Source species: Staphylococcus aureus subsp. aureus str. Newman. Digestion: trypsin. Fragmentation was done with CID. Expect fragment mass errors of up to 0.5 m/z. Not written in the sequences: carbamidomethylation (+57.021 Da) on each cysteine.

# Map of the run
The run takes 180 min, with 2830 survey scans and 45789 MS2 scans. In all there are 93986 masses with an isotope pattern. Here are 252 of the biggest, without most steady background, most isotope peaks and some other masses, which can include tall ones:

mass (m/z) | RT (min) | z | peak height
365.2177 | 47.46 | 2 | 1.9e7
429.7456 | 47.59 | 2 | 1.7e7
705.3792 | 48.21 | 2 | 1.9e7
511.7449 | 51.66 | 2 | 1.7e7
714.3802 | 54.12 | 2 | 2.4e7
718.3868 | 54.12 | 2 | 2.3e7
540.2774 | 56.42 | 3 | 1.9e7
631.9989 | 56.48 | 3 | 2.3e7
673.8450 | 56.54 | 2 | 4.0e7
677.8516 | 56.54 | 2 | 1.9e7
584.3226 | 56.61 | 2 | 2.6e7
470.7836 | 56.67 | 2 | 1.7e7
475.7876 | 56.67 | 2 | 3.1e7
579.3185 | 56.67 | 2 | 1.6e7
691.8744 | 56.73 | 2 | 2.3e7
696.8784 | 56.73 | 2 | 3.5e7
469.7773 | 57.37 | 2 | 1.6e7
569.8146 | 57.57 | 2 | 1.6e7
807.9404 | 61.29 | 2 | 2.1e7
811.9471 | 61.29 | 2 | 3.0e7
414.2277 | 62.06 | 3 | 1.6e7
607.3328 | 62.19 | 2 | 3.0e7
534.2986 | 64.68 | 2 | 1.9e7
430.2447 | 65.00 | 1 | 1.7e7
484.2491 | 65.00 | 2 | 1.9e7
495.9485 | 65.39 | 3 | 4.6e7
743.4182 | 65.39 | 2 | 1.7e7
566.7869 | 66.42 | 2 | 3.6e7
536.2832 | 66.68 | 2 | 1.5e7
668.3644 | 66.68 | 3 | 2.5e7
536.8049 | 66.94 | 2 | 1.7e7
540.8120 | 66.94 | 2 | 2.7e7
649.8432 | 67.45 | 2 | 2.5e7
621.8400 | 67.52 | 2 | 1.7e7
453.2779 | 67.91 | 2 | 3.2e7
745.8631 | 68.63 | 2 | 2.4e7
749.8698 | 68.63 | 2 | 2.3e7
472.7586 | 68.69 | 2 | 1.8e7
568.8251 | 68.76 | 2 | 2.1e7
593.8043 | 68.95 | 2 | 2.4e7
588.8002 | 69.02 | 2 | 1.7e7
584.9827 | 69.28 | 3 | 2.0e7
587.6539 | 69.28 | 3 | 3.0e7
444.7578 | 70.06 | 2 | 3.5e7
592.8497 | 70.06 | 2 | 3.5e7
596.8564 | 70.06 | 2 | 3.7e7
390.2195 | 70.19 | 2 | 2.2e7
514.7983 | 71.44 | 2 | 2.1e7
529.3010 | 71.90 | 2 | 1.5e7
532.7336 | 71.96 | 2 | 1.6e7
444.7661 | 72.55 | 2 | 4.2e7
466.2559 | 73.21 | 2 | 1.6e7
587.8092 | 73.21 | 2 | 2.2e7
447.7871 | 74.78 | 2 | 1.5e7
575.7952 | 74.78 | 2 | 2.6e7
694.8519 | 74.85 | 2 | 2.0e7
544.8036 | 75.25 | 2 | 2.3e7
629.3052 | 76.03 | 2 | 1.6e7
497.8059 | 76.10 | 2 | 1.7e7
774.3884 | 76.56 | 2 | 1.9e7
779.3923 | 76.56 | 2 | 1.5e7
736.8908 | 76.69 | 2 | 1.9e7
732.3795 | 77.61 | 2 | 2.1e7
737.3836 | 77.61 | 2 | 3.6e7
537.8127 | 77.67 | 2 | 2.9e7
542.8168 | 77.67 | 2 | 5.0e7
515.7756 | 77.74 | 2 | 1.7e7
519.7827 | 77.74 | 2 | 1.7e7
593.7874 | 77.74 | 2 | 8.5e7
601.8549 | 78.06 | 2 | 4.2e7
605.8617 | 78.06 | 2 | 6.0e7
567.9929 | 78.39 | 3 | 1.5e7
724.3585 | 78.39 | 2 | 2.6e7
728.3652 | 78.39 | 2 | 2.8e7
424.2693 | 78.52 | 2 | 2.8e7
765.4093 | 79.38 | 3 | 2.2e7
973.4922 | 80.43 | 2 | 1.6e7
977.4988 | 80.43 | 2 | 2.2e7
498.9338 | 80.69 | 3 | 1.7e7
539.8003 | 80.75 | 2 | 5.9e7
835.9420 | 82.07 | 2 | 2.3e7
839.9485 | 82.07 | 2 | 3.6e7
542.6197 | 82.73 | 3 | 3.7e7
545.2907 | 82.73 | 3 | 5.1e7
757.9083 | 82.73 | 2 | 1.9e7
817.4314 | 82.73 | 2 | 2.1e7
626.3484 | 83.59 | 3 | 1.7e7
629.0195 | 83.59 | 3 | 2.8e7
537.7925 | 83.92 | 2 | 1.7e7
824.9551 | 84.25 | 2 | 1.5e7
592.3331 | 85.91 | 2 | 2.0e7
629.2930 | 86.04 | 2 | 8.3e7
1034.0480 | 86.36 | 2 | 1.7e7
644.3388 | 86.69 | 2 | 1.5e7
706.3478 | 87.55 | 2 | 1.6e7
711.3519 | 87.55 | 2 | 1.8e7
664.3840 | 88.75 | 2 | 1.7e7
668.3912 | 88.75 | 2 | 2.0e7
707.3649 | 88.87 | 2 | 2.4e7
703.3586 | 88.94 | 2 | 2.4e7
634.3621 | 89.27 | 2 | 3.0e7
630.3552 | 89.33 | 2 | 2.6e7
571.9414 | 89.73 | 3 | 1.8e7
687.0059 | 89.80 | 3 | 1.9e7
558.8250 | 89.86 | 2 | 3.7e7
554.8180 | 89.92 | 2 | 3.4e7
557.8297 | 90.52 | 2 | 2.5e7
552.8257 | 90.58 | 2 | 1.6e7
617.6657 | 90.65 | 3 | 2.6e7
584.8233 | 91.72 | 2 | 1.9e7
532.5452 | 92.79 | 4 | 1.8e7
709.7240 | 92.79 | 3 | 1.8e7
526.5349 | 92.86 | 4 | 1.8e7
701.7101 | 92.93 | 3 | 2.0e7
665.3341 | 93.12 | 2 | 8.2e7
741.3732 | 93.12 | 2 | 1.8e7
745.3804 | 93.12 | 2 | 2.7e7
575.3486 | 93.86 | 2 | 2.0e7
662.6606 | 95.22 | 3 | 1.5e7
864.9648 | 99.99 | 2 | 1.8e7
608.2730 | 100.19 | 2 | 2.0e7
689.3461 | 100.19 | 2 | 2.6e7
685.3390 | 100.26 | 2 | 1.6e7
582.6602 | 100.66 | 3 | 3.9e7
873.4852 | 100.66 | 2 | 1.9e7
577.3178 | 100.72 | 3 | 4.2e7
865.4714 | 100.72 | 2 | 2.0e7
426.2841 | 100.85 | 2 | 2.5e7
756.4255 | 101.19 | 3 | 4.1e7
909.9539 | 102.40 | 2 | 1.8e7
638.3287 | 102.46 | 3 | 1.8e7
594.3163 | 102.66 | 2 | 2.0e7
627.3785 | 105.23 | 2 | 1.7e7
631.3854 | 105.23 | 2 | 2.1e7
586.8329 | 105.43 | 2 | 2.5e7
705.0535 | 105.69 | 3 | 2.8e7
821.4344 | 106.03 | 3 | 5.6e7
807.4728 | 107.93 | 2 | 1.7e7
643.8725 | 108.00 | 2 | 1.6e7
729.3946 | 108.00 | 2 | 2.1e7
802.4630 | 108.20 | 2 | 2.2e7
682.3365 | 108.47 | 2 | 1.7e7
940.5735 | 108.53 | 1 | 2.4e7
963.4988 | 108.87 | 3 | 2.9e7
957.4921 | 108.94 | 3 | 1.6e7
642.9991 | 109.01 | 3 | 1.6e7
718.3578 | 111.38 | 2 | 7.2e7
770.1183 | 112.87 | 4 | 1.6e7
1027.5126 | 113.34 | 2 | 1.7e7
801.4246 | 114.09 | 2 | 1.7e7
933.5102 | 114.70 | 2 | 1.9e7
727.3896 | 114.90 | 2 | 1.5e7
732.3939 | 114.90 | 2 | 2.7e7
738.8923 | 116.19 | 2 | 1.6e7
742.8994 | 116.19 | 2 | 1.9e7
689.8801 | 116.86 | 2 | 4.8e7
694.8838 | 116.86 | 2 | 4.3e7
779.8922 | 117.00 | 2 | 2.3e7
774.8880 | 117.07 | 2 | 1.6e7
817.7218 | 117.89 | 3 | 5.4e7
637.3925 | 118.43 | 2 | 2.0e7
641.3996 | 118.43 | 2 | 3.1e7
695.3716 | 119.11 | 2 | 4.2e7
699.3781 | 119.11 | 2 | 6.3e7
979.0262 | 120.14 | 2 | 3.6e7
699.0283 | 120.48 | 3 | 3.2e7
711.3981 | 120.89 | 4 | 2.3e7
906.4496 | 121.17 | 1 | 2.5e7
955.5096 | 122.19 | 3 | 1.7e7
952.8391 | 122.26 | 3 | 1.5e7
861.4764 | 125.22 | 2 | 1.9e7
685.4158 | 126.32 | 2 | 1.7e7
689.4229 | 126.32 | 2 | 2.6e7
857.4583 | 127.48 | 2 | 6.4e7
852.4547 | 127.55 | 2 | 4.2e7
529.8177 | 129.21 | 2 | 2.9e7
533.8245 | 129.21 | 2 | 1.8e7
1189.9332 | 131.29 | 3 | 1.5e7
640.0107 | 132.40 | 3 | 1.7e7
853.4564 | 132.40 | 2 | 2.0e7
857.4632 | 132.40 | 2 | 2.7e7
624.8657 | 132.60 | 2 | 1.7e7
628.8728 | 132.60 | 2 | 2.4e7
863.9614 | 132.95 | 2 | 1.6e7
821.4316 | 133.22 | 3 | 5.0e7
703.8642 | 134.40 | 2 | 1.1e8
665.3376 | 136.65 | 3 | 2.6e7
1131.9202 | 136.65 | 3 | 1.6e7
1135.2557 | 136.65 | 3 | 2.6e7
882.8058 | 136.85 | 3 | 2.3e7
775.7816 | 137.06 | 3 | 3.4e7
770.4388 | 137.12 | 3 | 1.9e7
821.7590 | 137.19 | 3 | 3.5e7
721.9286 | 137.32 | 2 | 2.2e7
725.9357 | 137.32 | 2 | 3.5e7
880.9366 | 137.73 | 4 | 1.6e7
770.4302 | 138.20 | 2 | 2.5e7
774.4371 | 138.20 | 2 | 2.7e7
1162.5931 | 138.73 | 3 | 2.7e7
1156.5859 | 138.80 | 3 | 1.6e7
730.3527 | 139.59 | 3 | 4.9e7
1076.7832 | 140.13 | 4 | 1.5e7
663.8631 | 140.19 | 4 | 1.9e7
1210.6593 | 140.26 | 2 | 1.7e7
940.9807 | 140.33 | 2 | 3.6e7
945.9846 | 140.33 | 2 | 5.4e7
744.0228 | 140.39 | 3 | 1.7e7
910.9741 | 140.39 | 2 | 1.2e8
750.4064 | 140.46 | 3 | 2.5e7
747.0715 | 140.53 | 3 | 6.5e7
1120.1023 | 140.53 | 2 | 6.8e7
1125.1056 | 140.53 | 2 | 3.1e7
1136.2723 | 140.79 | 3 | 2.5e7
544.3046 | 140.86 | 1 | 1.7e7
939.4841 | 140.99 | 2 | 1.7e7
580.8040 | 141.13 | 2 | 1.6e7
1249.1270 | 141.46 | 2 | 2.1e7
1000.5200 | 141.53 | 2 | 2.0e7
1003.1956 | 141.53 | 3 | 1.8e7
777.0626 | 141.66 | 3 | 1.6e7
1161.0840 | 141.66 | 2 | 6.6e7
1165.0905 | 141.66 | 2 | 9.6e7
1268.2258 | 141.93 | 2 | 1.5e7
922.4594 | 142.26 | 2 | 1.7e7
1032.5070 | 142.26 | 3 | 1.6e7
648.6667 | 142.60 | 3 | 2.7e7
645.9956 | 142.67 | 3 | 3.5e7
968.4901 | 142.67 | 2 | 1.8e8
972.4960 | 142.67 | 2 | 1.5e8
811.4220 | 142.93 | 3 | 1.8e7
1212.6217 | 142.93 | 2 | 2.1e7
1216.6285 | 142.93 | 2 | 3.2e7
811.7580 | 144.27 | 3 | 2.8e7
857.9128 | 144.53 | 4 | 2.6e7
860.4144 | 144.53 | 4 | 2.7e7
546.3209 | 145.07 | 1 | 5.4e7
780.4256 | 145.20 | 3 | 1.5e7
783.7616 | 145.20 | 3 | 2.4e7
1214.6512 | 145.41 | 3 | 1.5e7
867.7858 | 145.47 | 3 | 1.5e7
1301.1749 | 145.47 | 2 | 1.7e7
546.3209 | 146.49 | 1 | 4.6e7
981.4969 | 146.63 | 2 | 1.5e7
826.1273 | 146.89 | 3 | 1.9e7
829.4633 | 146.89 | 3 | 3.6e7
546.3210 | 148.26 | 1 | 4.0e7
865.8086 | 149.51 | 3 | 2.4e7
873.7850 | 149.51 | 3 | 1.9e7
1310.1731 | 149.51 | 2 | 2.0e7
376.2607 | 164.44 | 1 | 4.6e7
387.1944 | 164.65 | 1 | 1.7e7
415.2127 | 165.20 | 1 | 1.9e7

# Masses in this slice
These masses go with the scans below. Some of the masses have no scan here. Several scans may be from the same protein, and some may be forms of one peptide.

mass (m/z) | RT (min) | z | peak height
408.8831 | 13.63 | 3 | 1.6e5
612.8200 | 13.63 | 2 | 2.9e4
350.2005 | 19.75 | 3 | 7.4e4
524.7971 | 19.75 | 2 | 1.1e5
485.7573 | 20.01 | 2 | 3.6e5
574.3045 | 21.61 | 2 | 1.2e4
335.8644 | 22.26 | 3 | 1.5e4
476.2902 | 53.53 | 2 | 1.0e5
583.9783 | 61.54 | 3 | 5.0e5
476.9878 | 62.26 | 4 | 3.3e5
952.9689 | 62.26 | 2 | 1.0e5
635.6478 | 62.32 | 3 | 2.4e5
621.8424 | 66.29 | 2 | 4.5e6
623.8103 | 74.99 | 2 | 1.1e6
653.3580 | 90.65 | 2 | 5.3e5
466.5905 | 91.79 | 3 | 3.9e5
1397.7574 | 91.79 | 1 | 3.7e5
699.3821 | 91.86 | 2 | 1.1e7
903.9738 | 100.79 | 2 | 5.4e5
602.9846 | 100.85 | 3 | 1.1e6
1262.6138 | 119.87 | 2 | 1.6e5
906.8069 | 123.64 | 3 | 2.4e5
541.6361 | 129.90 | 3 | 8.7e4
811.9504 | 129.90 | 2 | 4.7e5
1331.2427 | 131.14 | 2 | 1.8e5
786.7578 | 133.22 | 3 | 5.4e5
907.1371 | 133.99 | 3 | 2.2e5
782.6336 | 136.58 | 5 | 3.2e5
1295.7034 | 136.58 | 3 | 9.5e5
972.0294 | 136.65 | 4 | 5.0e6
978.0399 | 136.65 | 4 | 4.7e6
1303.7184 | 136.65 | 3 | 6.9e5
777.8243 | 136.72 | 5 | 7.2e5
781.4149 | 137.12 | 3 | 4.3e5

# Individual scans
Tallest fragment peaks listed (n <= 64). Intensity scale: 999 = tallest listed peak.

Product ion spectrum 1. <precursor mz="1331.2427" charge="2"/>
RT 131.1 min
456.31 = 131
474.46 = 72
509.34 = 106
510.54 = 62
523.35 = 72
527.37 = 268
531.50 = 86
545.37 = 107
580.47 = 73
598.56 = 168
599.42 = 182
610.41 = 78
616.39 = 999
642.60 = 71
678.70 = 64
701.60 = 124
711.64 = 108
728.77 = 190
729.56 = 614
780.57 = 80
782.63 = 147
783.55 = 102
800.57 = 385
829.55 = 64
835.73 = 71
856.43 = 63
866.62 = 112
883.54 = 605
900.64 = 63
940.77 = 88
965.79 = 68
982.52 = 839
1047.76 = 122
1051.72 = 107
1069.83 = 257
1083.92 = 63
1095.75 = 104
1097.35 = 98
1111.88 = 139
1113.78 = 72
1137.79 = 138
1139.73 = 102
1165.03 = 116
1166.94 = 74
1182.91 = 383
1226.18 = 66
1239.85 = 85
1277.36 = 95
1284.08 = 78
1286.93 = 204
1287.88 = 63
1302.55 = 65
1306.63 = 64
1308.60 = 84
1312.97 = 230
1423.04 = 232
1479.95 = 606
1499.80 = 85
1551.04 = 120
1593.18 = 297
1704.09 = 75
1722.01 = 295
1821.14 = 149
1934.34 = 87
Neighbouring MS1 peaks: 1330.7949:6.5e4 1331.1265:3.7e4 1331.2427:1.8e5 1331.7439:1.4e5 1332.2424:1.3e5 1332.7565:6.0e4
Ranked matches:
1. VK[Label:13C(6)15N(2)]DYVDIVEIGTPIIYNEGLPAVK[Label:13C(6)15N(2)] (0.90)
Peak assignments:
mz,ion
711.64,b6-NH3
728.77,b6
835.73,y8
940.77,b8
1051.72,b9-H2O
1069.83,b9
1111.88,y10
1182.91,b10
1239.85,b11
1312.97,a12
1423.04,y13
1479.95,y14
1551.04,b14
1593.18,y15
1704.09,y16-H2O
1821.14,y17
1934.34,y18

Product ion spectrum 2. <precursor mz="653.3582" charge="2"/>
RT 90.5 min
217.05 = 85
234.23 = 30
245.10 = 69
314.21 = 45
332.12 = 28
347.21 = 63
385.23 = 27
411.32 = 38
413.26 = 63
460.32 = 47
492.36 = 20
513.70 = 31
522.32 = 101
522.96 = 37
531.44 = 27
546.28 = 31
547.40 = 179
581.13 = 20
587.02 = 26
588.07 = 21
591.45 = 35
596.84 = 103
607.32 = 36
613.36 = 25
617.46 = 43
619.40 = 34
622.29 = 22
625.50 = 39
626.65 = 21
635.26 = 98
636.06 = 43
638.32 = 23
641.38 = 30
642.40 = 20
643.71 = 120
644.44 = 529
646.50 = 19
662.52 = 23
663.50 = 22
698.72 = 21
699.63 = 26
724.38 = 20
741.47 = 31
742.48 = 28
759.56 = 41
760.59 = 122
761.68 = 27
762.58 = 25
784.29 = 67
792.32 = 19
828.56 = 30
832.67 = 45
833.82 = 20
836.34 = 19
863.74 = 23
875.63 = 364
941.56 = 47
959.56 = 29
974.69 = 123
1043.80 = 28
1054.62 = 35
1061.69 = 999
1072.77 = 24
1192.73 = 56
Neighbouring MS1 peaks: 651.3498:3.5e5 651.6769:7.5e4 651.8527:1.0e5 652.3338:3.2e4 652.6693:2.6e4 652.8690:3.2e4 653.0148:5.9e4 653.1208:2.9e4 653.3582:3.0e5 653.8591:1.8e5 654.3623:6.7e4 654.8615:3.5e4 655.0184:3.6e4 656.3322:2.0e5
Ranked matches:
1. IMSVDNVSILSK (0.99)
Peak assignments:
mz,ion
234.23,y2
314.21,b3-H2O
347.21,y3
413.26,b4-H2O
460.32,y4
522.32,y10-H2O++
531.44,y10++
546.28,b5
547.40,y5
596.84,y11++
644.44,parent-H2O++
646.50,y6
741.47,b7-H2O
759.56,b7
760.59,y7
761.68,y7 iso1
828.56,b8-H2O
875.63,y8
941.56,b9-H2O
959.56,b9
974.69,y9
1054.62,b10-H2O
1061.69,y10
1072.77,b10
1192.73,y11

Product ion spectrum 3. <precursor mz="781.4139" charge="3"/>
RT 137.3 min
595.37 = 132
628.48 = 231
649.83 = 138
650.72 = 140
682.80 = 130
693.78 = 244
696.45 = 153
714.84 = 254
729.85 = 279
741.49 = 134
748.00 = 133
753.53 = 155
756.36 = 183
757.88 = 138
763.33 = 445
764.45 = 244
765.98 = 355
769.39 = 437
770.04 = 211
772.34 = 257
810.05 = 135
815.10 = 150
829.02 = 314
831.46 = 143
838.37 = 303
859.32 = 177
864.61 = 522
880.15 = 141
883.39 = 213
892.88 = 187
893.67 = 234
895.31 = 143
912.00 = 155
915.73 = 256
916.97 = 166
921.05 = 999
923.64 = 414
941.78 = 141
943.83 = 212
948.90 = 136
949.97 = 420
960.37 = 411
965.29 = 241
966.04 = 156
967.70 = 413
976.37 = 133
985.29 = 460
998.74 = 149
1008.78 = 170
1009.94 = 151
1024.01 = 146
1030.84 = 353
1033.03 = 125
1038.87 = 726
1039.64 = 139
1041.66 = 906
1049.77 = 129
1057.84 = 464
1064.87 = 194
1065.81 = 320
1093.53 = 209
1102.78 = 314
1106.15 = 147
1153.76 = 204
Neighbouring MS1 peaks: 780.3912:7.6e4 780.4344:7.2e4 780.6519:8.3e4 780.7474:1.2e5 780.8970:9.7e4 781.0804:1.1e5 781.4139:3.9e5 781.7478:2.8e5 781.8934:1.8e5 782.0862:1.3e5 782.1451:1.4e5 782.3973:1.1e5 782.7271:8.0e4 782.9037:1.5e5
Ranked matches:
1. MELQLAIDLLNKEDAAELANK (0.99)
Peak assignments:
mz,ion
714.84,y13++
756.36,b13++
772.34,y14++
829.02,y15++
831.46,y8
864.61,y16++
921.05,y17++
949.97,b17++
960.37,y9
985.29,y18++
1041.66,y19++ or b19++
1106.15,y20++

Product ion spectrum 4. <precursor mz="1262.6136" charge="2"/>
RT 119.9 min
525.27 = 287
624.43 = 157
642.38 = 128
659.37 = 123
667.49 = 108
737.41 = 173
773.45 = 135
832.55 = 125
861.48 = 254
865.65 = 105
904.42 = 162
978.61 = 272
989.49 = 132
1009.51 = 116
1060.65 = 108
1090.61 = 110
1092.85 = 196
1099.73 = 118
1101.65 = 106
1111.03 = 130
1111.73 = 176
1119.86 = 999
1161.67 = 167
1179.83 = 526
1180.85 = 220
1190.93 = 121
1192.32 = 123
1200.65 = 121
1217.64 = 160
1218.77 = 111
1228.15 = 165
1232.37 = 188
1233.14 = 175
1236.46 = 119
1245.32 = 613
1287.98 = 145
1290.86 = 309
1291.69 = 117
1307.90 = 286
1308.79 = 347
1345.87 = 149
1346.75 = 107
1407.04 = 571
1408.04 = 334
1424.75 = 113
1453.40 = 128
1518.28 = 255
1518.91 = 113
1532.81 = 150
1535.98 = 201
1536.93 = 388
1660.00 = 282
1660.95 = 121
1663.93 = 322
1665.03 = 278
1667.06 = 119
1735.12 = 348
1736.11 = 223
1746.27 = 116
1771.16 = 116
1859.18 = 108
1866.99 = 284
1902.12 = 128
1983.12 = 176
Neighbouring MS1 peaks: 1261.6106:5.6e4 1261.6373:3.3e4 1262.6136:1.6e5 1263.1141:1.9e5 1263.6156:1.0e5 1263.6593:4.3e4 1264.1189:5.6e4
Ranked matches:
1. GDNPQFMAQEVQSNIQLVNTYK (0.99)
Peak assignments:
mz,ion
525.27,y4
624.43,y5
642.38,b6-NH3
659.37,b6
737.41,y6
773.45,b7-NH3
832.55,y14++
861.48,b8
865.65,y7
978.61,y8
989.49,b9
1090.61,a10
1092.85,y9
1101.65,b10-NH3
1119.86,y19++
1179.83,y10
1180.85,y10 iso1
1200.65,b11-NH3
1217.64,b11
1218.77,b11 iso1
1290.86,y11-NH3
1291.69,y11-NH3 iso1
1307.90,y11
1345.87,b12
1346.75,b12 iso1
1407.04,y12
1408.04,y12 iso1
1518.91,y13-NH3 or a14
1535.98,y13
1660.00,b15
1660.95,b15 iso1
1663.93,y14
1665.03,y14 iso1
1735.12,y15
1736.11,y15 iso1
1983.12,b18-NH3

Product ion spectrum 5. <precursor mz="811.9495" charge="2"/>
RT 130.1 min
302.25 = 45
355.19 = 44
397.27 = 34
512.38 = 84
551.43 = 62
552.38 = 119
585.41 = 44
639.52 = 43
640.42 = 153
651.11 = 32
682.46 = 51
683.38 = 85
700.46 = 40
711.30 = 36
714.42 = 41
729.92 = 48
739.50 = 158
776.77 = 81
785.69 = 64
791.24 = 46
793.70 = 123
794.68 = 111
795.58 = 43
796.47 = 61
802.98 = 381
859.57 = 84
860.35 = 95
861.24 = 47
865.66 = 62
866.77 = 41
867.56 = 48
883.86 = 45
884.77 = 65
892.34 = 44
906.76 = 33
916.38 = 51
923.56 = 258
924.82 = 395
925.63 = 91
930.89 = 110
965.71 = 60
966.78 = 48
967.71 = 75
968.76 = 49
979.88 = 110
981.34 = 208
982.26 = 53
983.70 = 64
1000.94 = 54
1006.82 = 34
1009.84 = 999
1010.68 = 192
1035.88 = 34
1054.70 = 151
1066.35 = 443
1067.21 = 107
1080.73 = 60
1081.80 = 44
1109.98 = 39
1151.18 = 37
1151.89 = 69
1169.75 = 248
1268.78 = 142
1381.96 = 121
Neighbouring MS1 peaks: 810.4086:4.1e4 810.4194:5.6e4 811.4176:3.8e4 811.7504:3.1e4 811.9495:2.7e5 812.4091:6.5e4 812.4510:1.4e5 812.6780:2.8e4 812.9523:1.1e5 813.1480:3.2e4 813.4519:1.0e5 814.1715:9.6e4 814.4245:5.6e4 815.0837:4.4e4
Ranked matches:
1. QLLVDMIAVQDLEK[Label:13C(6)15N(2)] (0.99)
Peak assignments:
mz,ion
355.19,b3
397.27,y3
512.38,y4
551.43,b5-H2O
552.38,b5-NH3
585.41,y10++
640.42,y5
682.46,b6-H2O
683.38,b6-NH3
700.46,b6
739.50,y6
796.47,b7-NH3
802.98,parent-H2O++
867.56,b8-NH3
923.56,y8
965.71,b9-H2O
983.70,b9
1054.70,y9
1169.75,y10
1268.78,y11
1381.96,y12

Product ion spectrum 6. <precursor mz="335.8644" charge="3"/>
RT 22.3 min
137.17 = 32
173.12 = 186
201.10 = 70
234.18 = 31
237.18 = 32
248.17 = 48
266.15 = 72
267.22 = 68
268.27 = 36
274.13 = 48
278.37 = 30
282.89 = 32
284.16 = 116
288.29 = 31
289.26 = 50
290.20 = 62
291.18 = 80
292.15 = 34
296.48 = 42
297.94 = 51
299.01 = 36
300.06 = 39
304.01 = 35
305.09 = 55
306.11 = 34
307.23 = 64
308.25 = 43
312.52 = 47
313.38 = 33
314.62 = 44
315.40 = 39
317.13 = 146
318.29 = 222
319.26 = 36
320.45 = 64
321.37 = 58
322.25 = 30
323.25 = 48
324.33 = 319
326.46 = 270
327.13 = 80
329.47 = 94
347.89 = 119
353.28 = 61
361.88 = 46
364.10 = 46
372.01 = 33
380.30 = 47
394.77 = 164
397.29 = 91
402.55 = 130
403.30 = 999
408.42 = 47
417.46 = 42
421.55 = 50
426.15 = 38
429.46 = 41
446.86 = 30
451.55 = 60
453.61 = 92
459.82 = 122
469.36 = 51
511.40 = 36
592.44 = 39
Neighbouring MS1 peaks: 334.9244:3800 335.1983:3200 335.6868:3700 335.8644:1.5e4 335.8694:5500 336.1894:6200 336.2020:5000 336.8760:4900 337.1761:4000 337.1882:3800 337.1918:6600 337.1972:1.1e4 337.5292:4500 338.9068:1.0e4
Ranked matches:
1. SLR[Label:13C(6)15N(4)]QNLEK[Label:13C(6)15N(2)] (0.99)
Peak assignments:
mz,ion
173.12,a2
201.10,b2
284.16,y2
397.29,y3
403.30,y6++
459.82,y7++

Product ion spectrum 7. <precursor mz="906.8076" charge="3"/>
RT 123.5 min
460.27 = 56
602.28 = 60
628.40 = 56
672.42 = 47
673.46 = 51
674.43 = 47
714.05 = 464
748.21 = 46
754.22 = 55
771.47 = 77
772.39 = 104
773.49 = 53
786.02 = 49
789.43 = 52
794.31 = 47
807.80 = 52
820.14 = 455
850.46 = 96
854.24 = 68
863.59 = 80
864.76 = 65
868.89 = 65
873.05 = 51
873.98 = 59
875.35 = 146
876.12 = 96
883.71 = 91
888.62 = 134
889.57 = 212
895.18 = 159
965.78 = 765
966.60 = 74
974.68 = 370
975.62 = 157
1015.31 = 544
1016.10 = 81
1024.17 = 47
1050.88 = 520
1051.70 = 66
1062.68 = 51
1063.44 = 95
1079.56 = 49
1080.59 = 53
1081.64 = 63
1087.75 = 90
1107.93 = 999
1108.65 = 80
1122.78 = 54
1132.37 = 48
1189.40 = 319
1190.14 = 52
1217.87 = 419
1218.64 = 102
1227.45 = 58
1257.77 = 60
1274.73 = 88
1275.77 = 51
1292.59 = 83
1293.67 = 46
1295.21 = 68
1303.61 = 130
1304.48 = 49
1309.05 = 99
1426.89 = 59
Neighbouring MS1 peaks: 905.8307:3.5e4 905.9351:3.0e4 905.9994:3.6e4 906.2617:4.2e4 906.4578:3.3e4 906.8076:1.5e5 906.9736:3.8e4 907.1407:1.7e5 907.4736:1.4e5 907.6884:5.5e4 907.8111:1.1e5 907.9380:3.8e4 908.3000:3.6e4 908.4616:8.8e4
Ranked matches:
1. LGNGYNAVYQPDPNKLPNAVFWLK (0.99)
Peak assignments:
mz,ion
602.28,b6-NH3
672.42,b7-H2O
673.46,b7-NH3
714.05,y12++
772.39,b8-NH3
773.49,b8-NH3 iso1
789.43,b8
820.14,y14++
850.46,y22+++
873.05,b16++
875.35,y15-H2O++
965.78,y16++
974.68,y8
975.62,y8 iso1
1015.31,y17++
1050.88,y18++
1062.68,b10-H2O
1063.44,b20++ or b10-NH3
1080.59,b10
1087.75,y9
1107.93,y19++
1189.40,y20++
1217.87,y21++
1274.73,y22++ or b12-H2O
1292.59,b12
1293.67,b12 iso1
1303.61,y23++
1426.89,y12

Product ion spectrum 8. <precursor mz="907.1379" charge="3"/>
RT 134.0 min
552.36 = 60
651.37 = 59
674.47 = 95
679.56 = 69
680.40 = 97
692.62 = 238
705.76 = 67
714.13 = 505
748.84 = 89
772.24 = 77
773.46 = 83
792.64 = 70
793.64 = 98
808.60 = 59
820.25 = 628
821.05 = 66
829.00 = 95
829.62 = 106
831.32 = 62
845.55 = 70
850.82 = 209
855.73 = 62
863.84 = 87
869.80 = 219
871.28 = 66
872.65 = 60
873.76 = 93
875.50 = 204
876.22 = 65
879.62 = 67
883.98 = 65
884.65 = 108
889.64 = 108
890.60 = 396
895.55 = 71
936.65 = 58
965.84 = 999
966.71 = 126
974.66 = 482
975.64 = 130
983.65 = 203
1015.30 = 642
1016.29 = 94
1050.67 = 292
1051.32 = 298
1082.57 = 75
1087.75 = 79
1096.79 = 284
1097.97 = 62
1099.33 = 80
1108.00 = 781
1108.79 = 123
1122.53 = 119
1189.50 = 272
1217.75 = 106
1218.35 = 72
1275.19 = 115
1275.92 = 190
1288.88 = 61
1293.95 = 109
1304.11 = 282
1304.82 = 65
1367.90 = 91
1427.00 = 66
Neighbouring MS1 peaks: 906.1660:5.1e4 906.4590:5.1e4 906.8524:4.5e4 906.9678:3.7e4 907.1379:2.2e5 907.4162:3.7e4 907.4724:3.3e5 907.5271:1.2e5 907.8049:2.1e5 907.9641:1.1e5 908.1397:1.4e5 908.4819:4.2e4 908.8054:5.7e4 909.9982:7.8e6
Ranked matches:
1. LGN[Deamidated]GYNAVYQPDPNKLPNAVFWLK (0.45)
2. LGNGYN[Deamidated]AVYQPDPNKLPNAVFWLK (0.45)
Peak assignments, taking the likeliest candidate:
mz,ion
674.47,b7-NH3 or y5-H2O
692.62,y5
714.13,y12++
773.46,b8-NH3
820.25,y14++
850.82,y22+++
869.80,y23+++
873.76,b16++
936.65,b9-NH3
965.84,y16++
974.66,y8
975.64,y8 iso1
1015.30,y17++
1050.67,y18++
1087.75,y9
1108.00,y19++
1189.50,y20++
1217.75,y21++
1275.19,y22++
1304.11,y23++
1427.00,y12

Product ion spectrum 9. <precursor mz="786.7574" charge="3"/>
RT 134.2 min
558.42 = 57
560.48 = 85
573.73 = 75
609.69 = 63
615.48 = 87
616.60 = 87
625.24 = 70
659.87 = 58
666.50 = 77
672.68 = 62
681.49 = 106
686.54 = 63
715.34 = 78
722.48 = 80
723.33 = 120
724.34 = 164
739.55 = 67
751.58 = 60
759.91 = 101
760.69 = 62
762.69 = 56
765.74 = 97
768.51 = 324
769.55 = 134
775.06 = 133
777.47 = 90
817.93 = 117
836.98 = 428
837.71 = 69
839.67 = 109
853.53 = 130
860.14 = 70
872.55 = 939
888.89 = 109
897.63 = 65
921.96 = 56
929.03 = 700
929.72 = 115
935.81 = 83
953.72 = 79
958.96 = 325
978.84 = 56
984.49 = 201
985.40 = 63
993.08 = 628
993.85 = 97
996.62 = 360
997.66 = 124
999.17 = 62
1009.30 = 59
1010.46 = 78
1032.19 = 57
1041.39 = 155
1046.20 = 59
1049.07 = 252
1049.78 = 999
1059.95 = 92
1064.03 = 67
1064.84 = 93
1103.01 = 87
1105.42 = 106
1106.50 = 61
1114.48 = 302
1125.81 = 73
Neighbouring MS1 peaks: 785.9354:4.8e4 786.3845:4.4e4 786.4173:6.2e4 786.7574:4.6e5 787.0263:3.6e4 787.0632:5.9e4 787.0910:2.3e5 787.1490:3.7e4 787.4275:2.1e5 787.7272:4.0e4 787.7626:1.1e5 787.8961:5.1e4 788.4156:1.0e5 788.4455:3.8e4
Compared with scan 3, this peptide measures about 16.03 Da heavier. Moved by the same mass, divided by the ion's charge: that scan's y13++ to 723.33, y15++ to 836.98, y16++ to 872.55, y17++ to 929.03, y18++ to 993.08.
Ranked matches:
1. MELQLAIDLLNK[Label:13C(6)15N(2)]EDAAELANK[Label:13C(6)15N(2)] (0.99)
Peak assignments:
mz,ion
615.48,b5
666.50,y12++
686.54,b6
723.33,y13++
724.34,y7
817.93,b14++
836.98,y15++
839.67,y8
853.53,b15++
872.55,y16++
888.89,b16++
929.03,y17++
953.72,b17++
993.08,y18++
1049.78,y19++
1103.01,b20++
1114.48,y20++

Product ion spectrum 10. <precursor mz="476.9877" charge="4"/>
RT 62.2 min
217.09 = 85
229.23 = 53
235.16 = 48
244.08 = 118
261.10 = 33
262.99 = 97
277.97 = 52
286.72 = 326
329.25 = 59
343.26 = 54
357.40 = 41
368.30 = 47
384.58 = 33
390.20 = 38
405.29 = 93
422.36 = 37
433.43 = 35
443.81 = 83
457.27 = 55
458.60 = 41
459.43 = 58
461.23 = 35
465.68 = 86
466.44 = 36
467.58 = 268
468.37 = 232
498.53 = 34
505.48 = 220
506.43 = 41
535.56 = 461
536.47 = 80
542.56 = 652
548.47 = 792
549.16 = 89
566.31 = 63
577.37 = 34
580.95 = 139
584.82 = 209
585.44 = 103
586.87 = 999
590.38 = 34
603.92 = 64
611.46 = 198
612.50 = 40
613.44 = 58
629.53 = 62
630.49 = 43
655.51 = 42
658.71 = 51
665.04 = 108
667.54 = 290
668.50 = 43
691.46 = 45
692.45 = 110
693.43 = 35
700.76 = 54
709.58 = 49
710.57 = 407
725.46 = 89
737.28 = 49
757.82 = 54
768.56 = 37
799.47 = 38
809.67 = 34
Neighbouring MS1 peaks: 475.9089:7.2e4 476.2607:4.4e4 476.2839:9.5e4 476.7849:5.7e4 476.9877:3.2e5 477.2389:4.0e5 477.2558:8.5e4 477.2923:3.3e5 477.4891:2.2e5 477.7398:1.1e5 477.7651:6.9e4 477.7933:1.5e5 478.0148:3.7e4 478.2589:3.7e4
Ranked matches:
1. FDENACVIIRDDKGPR (0.99)
Peak assignments:
mz,ion
235.16,a2
262.99,b2
286.72,y5++
329.25,y3
443.81,y11+++
457.27,y4
467.58,y12+++
505.48,y13+++
535.56,y9++
548.47,y14+++
549.16,a5
577.37,b5
584.82,y10++
586.87,y15+++
665.04,y11++
667.54,b11++
737.28,b6

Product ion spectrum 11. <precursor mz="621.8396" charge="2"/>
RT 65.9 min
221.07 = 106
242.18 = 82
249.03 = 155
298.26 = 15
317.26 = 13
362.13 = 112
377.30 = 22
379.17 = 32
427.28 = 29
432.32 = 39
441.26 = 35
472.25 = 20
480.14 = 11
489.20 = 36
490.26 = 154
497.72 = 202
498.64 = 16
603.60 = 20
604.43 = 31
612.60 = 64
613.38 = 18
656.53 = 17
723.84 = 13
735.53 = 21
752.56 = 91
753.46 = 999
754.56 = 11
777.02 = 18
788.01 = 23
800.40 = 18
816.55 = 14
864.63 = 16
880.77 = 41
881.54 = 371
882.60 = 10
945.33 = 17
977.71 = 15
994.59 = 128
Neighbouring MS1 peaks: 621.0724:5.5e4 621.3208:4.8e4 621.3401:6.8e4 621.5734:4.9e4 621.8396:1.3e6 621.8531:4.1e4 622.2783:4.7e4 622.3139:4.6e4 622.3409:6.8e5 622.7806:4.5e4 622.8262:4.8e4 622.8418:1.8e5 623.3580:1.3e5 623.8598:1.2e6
Ranked matches:
1. TFIQPTQELR[Label:13C(6)15N(4)] (0.99)
Peak assignments:
mz,ion
221.07,a2
249.03,b2
298.26,y2
362.13,b3
377.30,y6++
427.28,y3
432.32,y7-H2O++
441.26,y7++
490.26,b4
497.72,y8++
735.53,y6-H2O
753.46,y6
754.56,y6 iso1
881.54,y7
882.60,y7 iso1
994.59,y8

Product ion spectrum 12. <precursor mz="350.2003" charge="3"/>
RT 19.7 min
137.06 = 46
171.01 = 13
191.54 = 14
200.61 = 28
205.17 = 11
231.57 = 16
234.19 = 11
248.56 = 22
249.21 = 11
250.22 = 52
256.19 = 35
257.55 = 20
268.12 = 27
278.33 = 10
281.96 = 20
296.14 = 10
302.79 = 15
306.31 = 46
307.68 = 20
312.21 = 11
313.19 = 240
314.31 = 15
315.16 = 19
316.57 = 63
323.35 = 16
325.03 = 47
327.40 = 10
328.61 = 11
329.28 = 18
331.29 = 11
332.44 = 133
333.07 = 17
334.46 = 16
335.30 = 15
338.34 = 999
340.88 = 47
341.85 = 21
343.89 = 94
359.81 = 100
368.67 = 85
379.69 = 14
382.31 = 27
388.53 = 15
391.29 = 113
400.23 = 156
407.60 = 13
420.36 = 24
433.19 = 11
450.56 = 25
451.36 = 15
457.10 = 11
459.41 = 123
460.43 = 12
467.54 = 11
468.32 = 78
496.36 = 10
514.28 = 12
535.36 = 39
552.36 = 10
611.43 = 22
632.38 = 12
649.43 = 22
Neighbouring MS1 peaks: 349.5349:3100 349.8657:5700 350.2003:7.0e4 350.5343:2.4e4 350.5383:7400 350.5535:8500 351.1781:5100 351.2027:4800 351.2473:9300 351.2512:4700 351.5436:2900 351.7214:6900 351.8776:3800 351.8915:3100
Ranked matches:
1. LK[Label:13C(6)15N(2)]VADNSGAR[Label:13C(6)15N(4)] (0.99)
Peak assignments:
mz,ion
200.61,y4++
250.22,b2
256.19,y2
268.12,b5++
313.19,y3
359.81,b7-H2O++
368.67,b7++
382.31,y4-H2O
391.29,y8-H2O++
400.23,y4
420.36,b4
459.41,y9-H2O++
468.32,y9++
535.36,b5
649.43,b6

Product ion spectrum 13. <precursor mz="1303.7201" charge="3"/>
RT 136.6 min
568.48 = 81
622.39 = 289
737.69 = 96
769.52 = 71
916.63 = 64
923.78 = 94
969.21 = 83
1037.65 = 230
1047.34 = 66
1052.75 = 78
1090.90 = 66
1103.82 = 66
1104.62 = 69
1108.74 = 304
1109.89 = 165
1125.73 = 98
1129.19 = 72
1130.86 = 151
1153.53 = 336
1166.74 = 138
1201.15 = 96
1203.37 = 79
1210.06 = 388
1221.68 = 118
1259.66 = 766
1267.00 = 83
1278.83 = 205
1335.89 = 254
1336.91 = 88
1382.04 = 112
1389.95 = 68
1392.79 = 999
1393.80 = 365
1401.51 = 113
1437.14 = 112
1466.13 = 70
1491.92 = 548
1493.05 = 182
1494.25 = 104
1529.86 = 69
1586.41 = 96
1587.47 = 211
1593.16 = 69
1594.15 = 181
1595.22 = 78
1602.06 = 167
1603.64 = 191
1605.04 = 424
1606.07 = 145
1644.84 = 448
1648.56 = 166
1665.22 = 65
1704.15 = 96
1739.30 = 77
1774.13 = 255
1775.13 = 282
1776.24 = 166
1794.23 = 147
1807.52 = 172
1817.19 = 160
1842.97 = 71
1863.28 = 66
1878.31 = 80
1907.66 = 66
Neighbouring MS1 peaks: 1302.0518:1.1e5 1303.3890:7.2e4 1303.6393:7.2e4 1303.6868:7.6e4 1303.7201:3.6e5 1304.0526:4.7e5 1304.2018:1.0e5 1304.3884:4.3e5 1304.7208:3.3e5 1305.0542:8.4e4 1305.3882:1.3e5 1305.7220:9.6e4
Ranked matches:
1. VAVAGGIK[Label:13C(6)15N(2)]PDTIK[Label:13C(6)15N(2)]DIVAESPDLVIVGGGIANADDPVEAAK[Label:13C(6)15N(2)] (0.99)
Peak assignments:
mz,ion
568.48,b7
737.69,y7
769.52,b23+++
916.63,b10
923.78,y9
1037.65,y10
1047.34,b21++
1103.82,b22++
1108.74,y11
1109.89,y11 iso1
1129.19,b35+++
1130.86,b12
1153.53,b23++
1210.06,b24++
1221.68,y12
1259.66,b25++
1267.00,b13
1278.83,y13
1335.89,y14
1336.91,y14 iso1
1382.04,b14
1392.79,y15
1393.80,y15 iso1
1401.51,b29++
1437.14,b30++
1491.92,y16
1493.05,y16 iso1
1529.86,b32++
1594.15,b16
1595.22,b16 iso1
1603.64,y32++
1605.04,y17
1606.07,y17 iso1
1644.84,b34++
1665.22,b17
1704.15,y18
1794.23,b18
1817.19,y19
1842.97,b38++
1863.28,b19-H2O
1878.31,b39++

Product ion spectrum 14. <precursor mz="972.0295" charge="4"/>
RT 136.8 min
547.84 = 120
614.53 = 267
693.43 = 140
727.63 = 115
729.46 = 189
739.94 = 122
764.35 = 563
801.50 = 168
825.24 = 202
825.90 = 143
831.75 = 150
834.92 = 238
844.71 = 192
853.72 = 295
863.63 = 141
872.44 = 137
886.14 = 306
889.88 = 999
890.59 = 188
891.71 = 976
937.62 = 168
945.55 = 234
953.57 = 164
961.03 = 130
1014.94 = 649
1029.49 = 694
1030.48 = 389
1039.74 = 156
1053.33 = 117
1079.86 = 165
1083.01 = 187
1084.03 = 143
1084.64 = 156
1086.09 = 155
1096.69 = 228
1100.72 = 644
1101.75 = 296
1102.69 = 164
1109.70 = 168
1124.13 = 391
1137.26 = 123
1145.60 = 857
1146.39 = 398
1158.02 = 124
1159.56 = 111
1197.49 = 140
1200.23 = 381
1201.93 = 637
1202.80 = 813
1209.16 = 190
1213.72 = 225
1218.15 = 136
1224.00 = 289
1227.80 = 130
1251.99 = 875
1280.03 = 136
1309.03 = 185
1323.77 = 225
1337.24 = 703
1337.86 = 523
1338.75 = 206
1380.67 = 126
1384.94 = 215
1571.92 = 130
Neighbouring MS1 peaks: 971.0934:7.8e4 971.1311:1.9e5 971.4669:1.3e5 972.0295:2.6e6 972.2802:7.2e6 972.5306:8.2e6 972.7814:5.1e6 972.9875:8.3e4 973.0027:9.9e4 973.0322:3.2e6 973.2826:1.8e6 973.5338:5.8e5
Ranked matches:
1. VAVAGGIKPDTIKDIVAESPDLVIVGGGIANADDPVEAAK (0.90)
Peak assignments:
mz,ion
614.53,y6
729.46,y7
825.24,b17++
834.92,b25+++
844.71,y8
853.72,b26+++
889.88,b18++
890.59,b10-H2O
891.71,b28+++ or b10-NH3
1014.94,b32+++
1029.49,y10
1030.48,y10 iso1
1053.33,b33+++
1100.72,y11
1101.75,y11 iso1
1145.60,b23++
1201.93,b24++
1213.72,y12
1280.03,b26++
1337.24,b28++
1384.94,y15

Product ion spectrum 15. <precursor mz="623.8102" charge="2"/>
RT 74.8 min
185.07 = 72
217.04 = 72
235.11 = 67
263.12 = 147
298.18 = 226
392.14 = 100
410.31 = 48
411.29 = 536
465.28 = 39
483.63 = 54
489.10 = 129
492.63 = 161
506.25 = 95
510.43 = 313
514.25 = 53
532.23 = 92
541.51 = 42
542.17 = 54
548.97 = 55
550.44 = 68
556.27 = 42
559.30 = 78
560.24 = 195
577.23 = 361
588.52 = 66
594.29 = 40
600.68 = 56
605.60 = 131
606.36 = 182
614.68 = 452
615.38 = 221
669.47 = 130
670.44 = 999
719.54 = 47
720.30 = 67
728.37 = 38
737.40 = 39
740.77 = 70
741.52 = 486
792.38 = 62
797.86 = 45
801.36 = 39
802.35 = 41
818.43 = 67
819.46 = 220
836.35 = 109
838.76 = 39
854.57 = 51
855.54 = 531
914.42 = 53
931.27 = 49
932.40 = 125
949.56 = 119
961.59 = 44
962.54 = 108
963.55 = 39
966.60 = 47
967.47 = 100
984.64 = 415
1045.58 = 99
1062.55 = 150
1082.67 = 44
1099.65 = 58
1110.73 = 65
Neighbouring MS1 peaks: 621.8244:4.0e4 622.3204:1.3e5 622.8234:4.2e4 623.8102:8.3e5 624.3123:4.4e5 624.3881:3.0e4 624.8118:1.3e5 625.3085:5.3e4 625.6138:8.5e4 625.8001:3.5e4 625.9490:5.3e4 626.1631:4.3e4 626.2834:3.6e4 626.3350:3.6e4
Relative to scan 10, this peptide measures about 658.32 Da lighter. Shared peaks include that scan's b2, b5 and b6.
Ranked matches:
1. FDENACVIIR[Label:13C(6)15N(4)] (0.99)
Peak assignments:
mz,ion
185.07,y1
235.11,a2
263.12,b2
298.18,y2
392.14,b3
411.29,y3
489.10,b4-NH3
506.25,b4
510.43,y4
550.44,y9++
559.30,b5-H2O
560.24,b5-NH3
577.23,b5
614.68,parent-H2O++
670.44,y5
720.30,b6-NH3
737.40,b6
741.52,y6
818.43,b7-H2O
836.35,b7
855.54,y7
932.40,b8-NH3
949.56,b8
966.60,y8-H2O
967.47,y8-NH3
984.64,y8
1045.58,b9-NH3
1062.55,b9
1099.65,y9

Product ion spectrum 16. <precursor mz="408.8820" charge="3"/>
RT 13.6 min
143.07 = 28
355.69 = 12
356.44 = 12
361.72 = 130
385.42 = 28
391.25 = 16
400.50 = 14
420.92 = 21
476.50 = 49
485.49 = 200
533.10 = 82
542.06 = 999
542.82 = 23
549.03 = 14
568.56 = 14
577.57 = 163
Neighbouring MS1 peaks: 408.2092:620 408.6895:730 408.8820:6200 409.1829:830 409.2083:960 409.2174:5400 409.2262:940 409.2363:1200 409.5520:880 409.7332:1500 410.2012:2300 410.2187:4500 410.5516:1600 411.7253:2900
Ranked matches:
1. AAIEEAHKNNK (0.99)
Peak assignments:
mz,ion
143.07,b2
361.72,b7++ or y9+++
420.92,y7++
476.50,y8-H2O++
485.49,y8++
533.10,y9-H2O++ or y9-NH3++
542.06,y9++
577.57,y10++

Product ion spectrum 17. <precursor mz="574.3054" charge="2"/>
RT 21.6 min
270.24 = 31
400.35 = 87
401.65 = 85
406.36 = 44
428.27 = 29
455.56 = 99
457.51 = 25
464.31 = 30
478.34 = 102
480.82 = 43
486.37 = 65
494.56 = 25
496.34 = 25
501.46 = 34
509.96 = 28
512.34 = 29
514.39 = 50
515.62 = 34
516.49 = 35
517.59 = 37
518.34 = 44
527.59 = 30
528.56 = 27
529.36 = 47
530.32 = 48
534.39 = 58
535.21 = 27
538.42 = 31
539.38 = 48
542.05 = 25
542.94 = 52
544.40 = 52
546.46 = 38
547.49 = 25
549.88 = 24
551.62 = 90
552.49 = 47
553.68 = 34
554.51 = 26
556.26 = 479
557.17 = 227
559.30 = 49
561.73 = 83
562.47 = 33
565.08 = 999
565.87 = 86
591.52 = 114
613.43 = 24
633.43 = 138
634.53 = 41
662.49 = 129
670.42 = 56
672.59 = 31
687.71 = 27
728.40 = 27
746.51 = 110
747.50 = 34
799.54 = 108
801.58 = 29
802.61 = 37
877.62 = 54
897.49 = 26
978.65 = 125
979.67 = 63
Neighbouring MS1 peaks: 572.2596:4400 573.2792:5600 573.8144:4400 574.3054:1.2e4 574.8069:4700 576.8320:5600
Ranked matches:
1. GYQHAIGHVR[Label:13C(6)15N(4)] (0.95)
Peak assignments:
mz,ion
400.35,y7++
478.34,y4
486.37,b4
529.36,a5
539.38,b5-H2O
565.08,parent-H2O++
591.52,y5
662.49,y6
670.42,b6
799.54,y7

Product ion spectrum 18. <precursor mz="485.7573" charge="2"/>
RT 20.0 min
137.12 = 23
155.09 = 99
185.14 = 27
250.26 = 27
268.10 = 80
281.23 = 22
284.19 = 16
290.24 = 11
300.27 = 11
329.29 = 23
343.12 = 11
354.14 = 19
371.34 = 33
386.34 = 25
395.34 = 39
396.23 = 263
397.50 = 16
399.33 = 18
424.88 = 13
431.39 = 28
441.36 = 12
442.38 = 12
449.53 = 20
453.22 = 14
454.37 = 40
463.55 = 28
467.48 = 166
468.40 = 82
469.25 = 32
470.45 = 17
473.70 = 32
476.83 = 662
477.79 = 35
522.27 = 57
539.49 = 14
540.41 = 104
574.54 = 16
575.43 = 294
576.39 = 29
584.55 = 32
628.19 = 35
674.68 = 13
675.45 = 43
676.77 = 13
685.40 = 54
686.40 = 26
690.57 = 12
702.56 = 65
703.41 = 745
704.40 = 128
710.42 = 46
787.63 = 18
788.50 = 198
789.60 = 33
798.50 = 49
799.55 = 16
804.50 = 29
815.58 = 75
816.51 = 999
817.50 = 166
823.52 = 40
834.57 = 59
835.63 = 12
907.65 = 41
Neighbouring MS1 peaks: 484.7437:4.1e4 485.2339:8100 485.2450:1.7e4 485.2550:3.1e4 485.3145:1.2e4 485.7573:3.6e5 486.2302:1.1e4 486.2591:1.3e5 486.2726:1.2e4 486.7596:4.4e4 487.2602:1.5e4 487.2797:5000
Ranked matches:
1. R[Label:13C(6)15N(4)]NDGSYIK[Label:13C(6)15N(2)] (0.99)
Peak assignments:
mz,ion
137.12,y1-H2O
155.09,y1
250.26,y2-H2O
281.23,b2
396.23,b3
431.39,y3
476.83,parent-H2O++
522.27,b5-H2O
540.41,b5
575.43,y5
576.39,y5 iso1
675.45,a6
685.40,b6-H2O
703.41,b6
704.40,b6 iso1
788.50,a7
798.50,b7-H2O
804.50,y7
816.51,b7
817.50,b7 iso1

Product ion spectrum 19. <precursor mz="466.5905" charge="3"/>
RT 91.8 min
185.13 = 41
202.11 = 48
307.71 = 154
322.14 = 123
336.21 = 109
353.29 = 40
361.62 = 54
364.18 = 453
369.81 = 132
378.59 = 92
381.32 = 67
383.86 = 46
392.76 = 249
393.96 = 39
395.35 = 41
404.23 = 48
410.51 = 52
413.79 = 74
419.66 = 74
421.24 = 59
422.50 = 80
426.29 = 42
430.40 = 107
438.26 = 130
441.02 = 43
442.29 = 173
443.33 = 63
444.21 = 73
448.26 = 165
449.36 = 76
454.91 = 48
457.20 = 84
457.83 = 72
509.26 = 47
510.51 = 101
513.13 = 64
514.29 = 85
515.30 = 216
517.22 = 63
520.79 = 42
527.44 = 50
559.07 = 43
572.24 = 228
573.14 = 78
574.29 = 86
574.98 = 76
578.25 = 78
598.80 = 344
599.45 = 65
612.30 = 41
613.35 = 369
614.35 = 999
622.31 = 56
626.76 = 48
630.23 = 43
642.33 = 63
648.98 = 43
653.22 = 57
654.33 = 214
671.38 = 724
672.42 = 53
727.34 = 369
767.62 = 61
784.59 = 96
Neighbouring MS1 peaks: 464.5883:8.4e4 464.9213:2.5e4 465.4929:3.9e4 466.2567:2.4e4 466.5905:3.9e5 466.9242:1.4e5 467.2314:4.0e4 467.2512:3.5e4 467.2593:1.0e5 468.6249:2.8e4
Ranked matches:
1. TANIGDVIVCTVK[Label:13C(6)15N(2)] (0.99)
Peak assignments:
mz,ion
307.71,y5++
336.21,b7++
364.18,y6++
392.76,b8++
413.79,y7++
442.29,b9++
457.20,b5
515.30,y4
572.24,b6
573.14,b6 iso1
613.35,y11++
614.35,y5
622.31,b12++
648.98,y12++
654.33,b7-NH3
671.38,b7
672.42,b7 iso1
727.34,y6

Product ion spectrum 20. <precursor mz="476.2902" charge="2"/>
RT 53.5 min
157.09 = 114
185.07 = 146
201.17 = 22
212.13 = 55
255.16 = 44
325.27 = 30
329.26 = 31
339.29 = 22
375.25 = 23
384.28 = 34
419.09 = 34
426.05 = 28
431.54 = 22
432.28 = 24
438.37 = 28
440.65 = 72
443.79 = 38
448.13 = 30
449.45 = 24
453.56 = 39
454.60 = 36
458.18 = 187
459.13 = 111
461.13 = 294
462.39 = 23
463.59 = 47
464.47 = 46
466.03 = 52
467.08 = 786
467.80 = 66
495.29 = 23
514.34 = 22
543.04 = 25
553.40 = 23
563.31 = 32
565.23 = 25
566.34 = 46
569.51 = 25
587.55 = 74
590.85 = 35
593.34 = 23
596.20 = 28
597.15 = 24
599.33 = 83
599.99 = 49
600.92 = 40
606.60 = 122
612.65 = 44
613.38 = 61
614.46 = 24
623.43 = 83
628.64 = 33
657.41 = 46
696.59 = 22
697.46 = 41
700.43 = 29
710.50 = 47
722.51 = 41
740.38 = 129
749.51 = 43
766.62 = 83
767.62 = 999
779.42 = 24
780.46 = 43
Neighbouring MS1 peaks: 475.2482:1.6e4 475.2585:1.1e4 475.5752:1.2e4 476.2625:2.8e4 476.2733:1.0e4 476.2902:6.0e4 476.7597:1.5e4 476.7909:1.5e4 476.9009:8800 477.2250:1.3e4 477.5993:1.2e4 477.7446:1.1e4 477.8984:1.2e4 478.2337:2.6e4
Ranked matches:
1. AIGSGQLLGK[Label:13C(6)15N(2)] (0.99)
Peak assignments:
mz,ion
157.09,a2
185.07,b2
212.13,y2
325.27,y3
329.26,b4
438.37,y4
467.08,parent-H2O++
514.34,b6
566.34,y5
599.33,a7
623.43,y6
710.50,y7
722.51,b8-H2O
740.38,b8
749.51,y8-H2O
767.62,y8
779.42,b9-H2O
780.46,b9-NH3

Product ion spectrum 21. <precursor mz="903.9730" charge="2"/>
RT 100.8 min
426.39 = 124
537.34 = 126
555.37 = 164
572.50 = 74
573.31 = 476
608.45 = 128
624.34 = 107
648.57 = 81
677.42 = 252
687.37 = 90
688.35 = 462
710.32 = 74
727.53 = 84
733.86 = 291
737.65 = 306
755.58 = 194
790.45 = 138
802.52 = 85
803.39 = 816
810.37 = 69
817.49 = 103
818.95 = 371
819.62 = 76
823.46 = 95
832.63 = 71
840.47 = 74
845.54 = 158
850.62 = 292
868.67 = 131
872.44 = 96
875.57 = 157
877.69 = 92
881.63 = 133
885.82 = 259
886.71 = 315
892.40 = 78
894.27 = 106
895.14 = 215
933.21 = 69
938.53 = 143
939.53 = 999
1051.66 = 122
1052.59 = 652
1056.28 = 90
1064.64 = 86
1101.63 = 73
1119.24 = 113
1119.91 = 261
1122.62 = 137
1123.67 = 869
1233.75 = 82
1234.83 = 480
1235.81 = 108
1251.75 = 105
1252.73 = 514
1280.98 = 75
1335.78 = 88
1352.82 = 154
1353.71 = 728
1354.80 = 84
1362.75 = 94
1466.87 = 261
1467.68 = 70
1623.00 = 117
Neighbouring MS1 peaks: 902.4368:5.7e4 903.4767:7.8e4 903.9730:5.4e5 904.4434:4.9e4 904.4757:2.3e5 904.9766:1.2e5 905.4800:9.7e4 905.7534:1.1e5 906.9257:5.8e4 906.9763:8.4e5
Ranked matches:
1. GLGLLTEAIK[Label:13C(6)15N(2)]DDQMER[Label:13C(6)15N(4)] (0.99)
Peak assignments:
mz,ion
426.39,a5
537.34,b6-H2O
555.37,b6 or y4-H2O
573.31,y4
677.42,y11++
688.35,y5
727.53,a8
733.86,y12++
755.58,b8
790.45,y13++
803.39,y6
818.95,y14++
840.47,a9
850.62,b9-H2O
868.67,b9
875.57,y15++
895.14,parent-H2O++
939.53,y7
1052.59,y8
1101.63,b11-H2O
1123.67,y9
1234.83,b12
1235.81,b12 iso1
1252.73,y10
1335.78,y11-H2O
1353.71,y11
1354.80,y11 iso1
1362.75,b13
1466.87,y12
1467.68,y12 iso1
1623.00,b15

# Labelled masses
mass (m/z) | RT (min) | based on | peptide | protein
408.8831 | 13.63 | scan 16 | AAIEEAHKNNK | SAV0570
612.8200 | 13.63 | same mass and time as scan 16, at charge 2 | AAIEEAHKNNK | SAV0570
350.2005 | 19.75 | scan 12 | LK[Label:13C(6)15N(2)]VADNSGAR[Label:13C(6)15N(4)] | rplN
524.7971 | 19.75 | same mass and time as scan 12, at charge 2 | LK[Label:13C(6)15N(2)]VADNSGAR[Label:13C(6)15N(4)] | rplN
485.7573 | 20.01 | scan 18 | R[Label:13C(6)15N(4)]NDGSYIK[Label:13C(6)15N(2)] | rplN
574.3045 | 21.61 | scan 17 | GYQHAIGHVR[Label:13C(6)15N(4)] | purF
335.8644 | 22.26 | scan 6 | SLR[Label:13C(6)15N(4)]QNLEK[Label:13C(6)15N(2)] | purF
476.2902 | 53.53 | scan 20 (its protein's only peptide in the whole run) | AIGSGQLLGK[Label:13C(6)15N(2)] | Cell division protein (A0A0H3K9L0) (rests on one peptide)
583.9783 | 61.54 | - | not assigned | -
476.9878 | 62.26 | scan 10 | FDENACVIIRDDKGPR | rplN
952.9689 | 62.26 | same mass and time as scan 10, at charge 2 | FDENACVIIRDDKGPR | rplN
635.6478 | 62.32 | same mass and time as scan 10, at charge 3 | FDENACVIIRDDKGPR | rplN
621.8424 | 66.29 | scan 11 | TFIQPTQELR[Label:13C(6)15N(4)] | purF
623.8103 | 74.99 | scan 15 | FDENACVIIR[Label:13C(6)15N(4)] | rplN
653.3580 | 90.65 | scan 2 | IMSVDNVSILSK | cap5A
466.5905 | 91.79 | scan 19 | TANIGDVIVCTVK[Label:13C(6)15N(2)] | rplN
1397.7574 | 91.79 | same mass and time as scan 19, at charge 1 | TANIGDVIVCTVK[Label:13C(6)15N(2)] | rplN
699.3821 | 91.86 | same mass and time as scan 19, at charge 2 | TANIGDVIVCTVK[Label:13C(6)15N(2)] | rplN
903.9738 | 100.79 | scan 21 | GLGLLTEAIK[Label:13C(6)15N(2)]DDQMER[Label:13C(6)15N(4)] | a variant or close relative of purF
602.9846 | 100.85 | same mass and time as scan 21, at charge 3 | GLGLLTEAIK[Label:13C(6)15N(2)]DDQMER[Label:13C(6)15N(4)] | a variant or close relative of purF
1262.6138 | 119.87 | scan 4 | GDNPQFMAQEVQSNIQLVNTYK | cap5A (or a close relative)
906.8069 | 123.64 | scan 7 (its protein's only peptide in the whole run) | LGNGYNAVYQPDPNKLPNAVFWLK | Na+/alanine symporter family protein (A0A0H3K7V2) (rests on one peptide)
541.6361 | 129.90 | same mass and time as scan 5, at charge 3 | QLLVDMIAVQDLEK[Label:13C(6)15N(2)] | SAV0570
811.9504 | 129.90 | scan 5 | QLLVDMIAVQDLEK[Label:13C(6)15N(2)] | SAV0570
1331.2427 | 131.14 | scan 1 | VK[Label:13C(6)15N(2)]DYVDIVEIGTPIIYNEGLPAVK[Label:13C(6)15N(2)] | SAV0570
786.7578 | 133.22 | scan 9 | MELQLAIDLLNK[Label:13C(6)15N(2)]EDAAELANK[Label:13C(6)15N(2)] | SAV0570
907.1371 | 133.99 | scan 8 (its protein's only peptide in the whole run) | LGN[Deamidated]GYNAVYQPDPNKLPNAVFWLK (site uncertain) | Na+/alanine symporter family protein (A0A0H3K7V2) (rests on one peptide)
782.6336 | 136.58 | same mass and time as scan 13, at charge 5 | VAVAGGIK[Label:13C(6)15N(2)]PDTIK[Label:13C(6)15N(2)]DIVAESPDLVIVGGGIANADDPVEAAK[Label:13C(6)15N(2)] | SAV0570
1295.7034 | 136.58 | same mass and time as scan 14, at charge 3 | VAVAGGIKPDTIKDIVAESPDLVIVGGGIANADDPVEAAK | SAV0570
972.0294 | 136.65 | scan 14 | VAVAGGIKPDTIKDIVAESPDLVIVGGGIANADDPVEAAK | SAV0570
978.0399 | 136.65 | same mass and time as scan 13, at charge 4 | VAVAGGIK[Label:13C(6)15N(2)]PDTIK[Label:13C(6)15N(2)]DIVAESPDLVIVGGGIANADDPVEAAK[Label:13C(6)15N(2)] | SAV0570
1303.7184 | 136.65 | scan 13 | VAVAGGIK[Label:13C(6)15N(2)]PDTIK[Label:13C(6)15N(2)]DIVAESPDLVIVGGGIANADDPVEAAK[Label:13C(6)15N(2)] | SAV0570
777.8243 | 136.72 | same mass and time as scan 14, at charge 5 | VAVAGGIKPDTIKDIVAESPDLVIVGGGIANADDPVEAAK | SAV0570
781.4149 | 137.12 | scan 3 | MELQLAIDLLNKEDAAELANK | SAV0570

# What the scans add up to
- Scans 1, 3, 5, 9, 13, 14 and 16: 5 peptides of 3-hexulose-6-phosphate synthase (SAV0570, Q99W39). These scans cover residues 1-45, 94-118 and 162-201 of its 210 residues.
- Scans 2 and 4: 2 peptides of Capsular polysaccharide type 5 biosynthesis protein cap5A (cap5A, P95695). These scans cover residues 57-78 and 148-159 of its 222 residues. 1 of the peptides could also come from a close relative.
- Scans 6, 11, 17 and 21: 4 peptides of Amidophosphoribosyltransferase (purF, P65831) or of its close relatives.
- Scans 10, 12, 15, 18 and 19: 5 peptides of Large ribosomal subunit protein uL14 (rplN, A6QJ82). These scans cover residues 8-17, 32-44 and 71-94 of its 122 residues.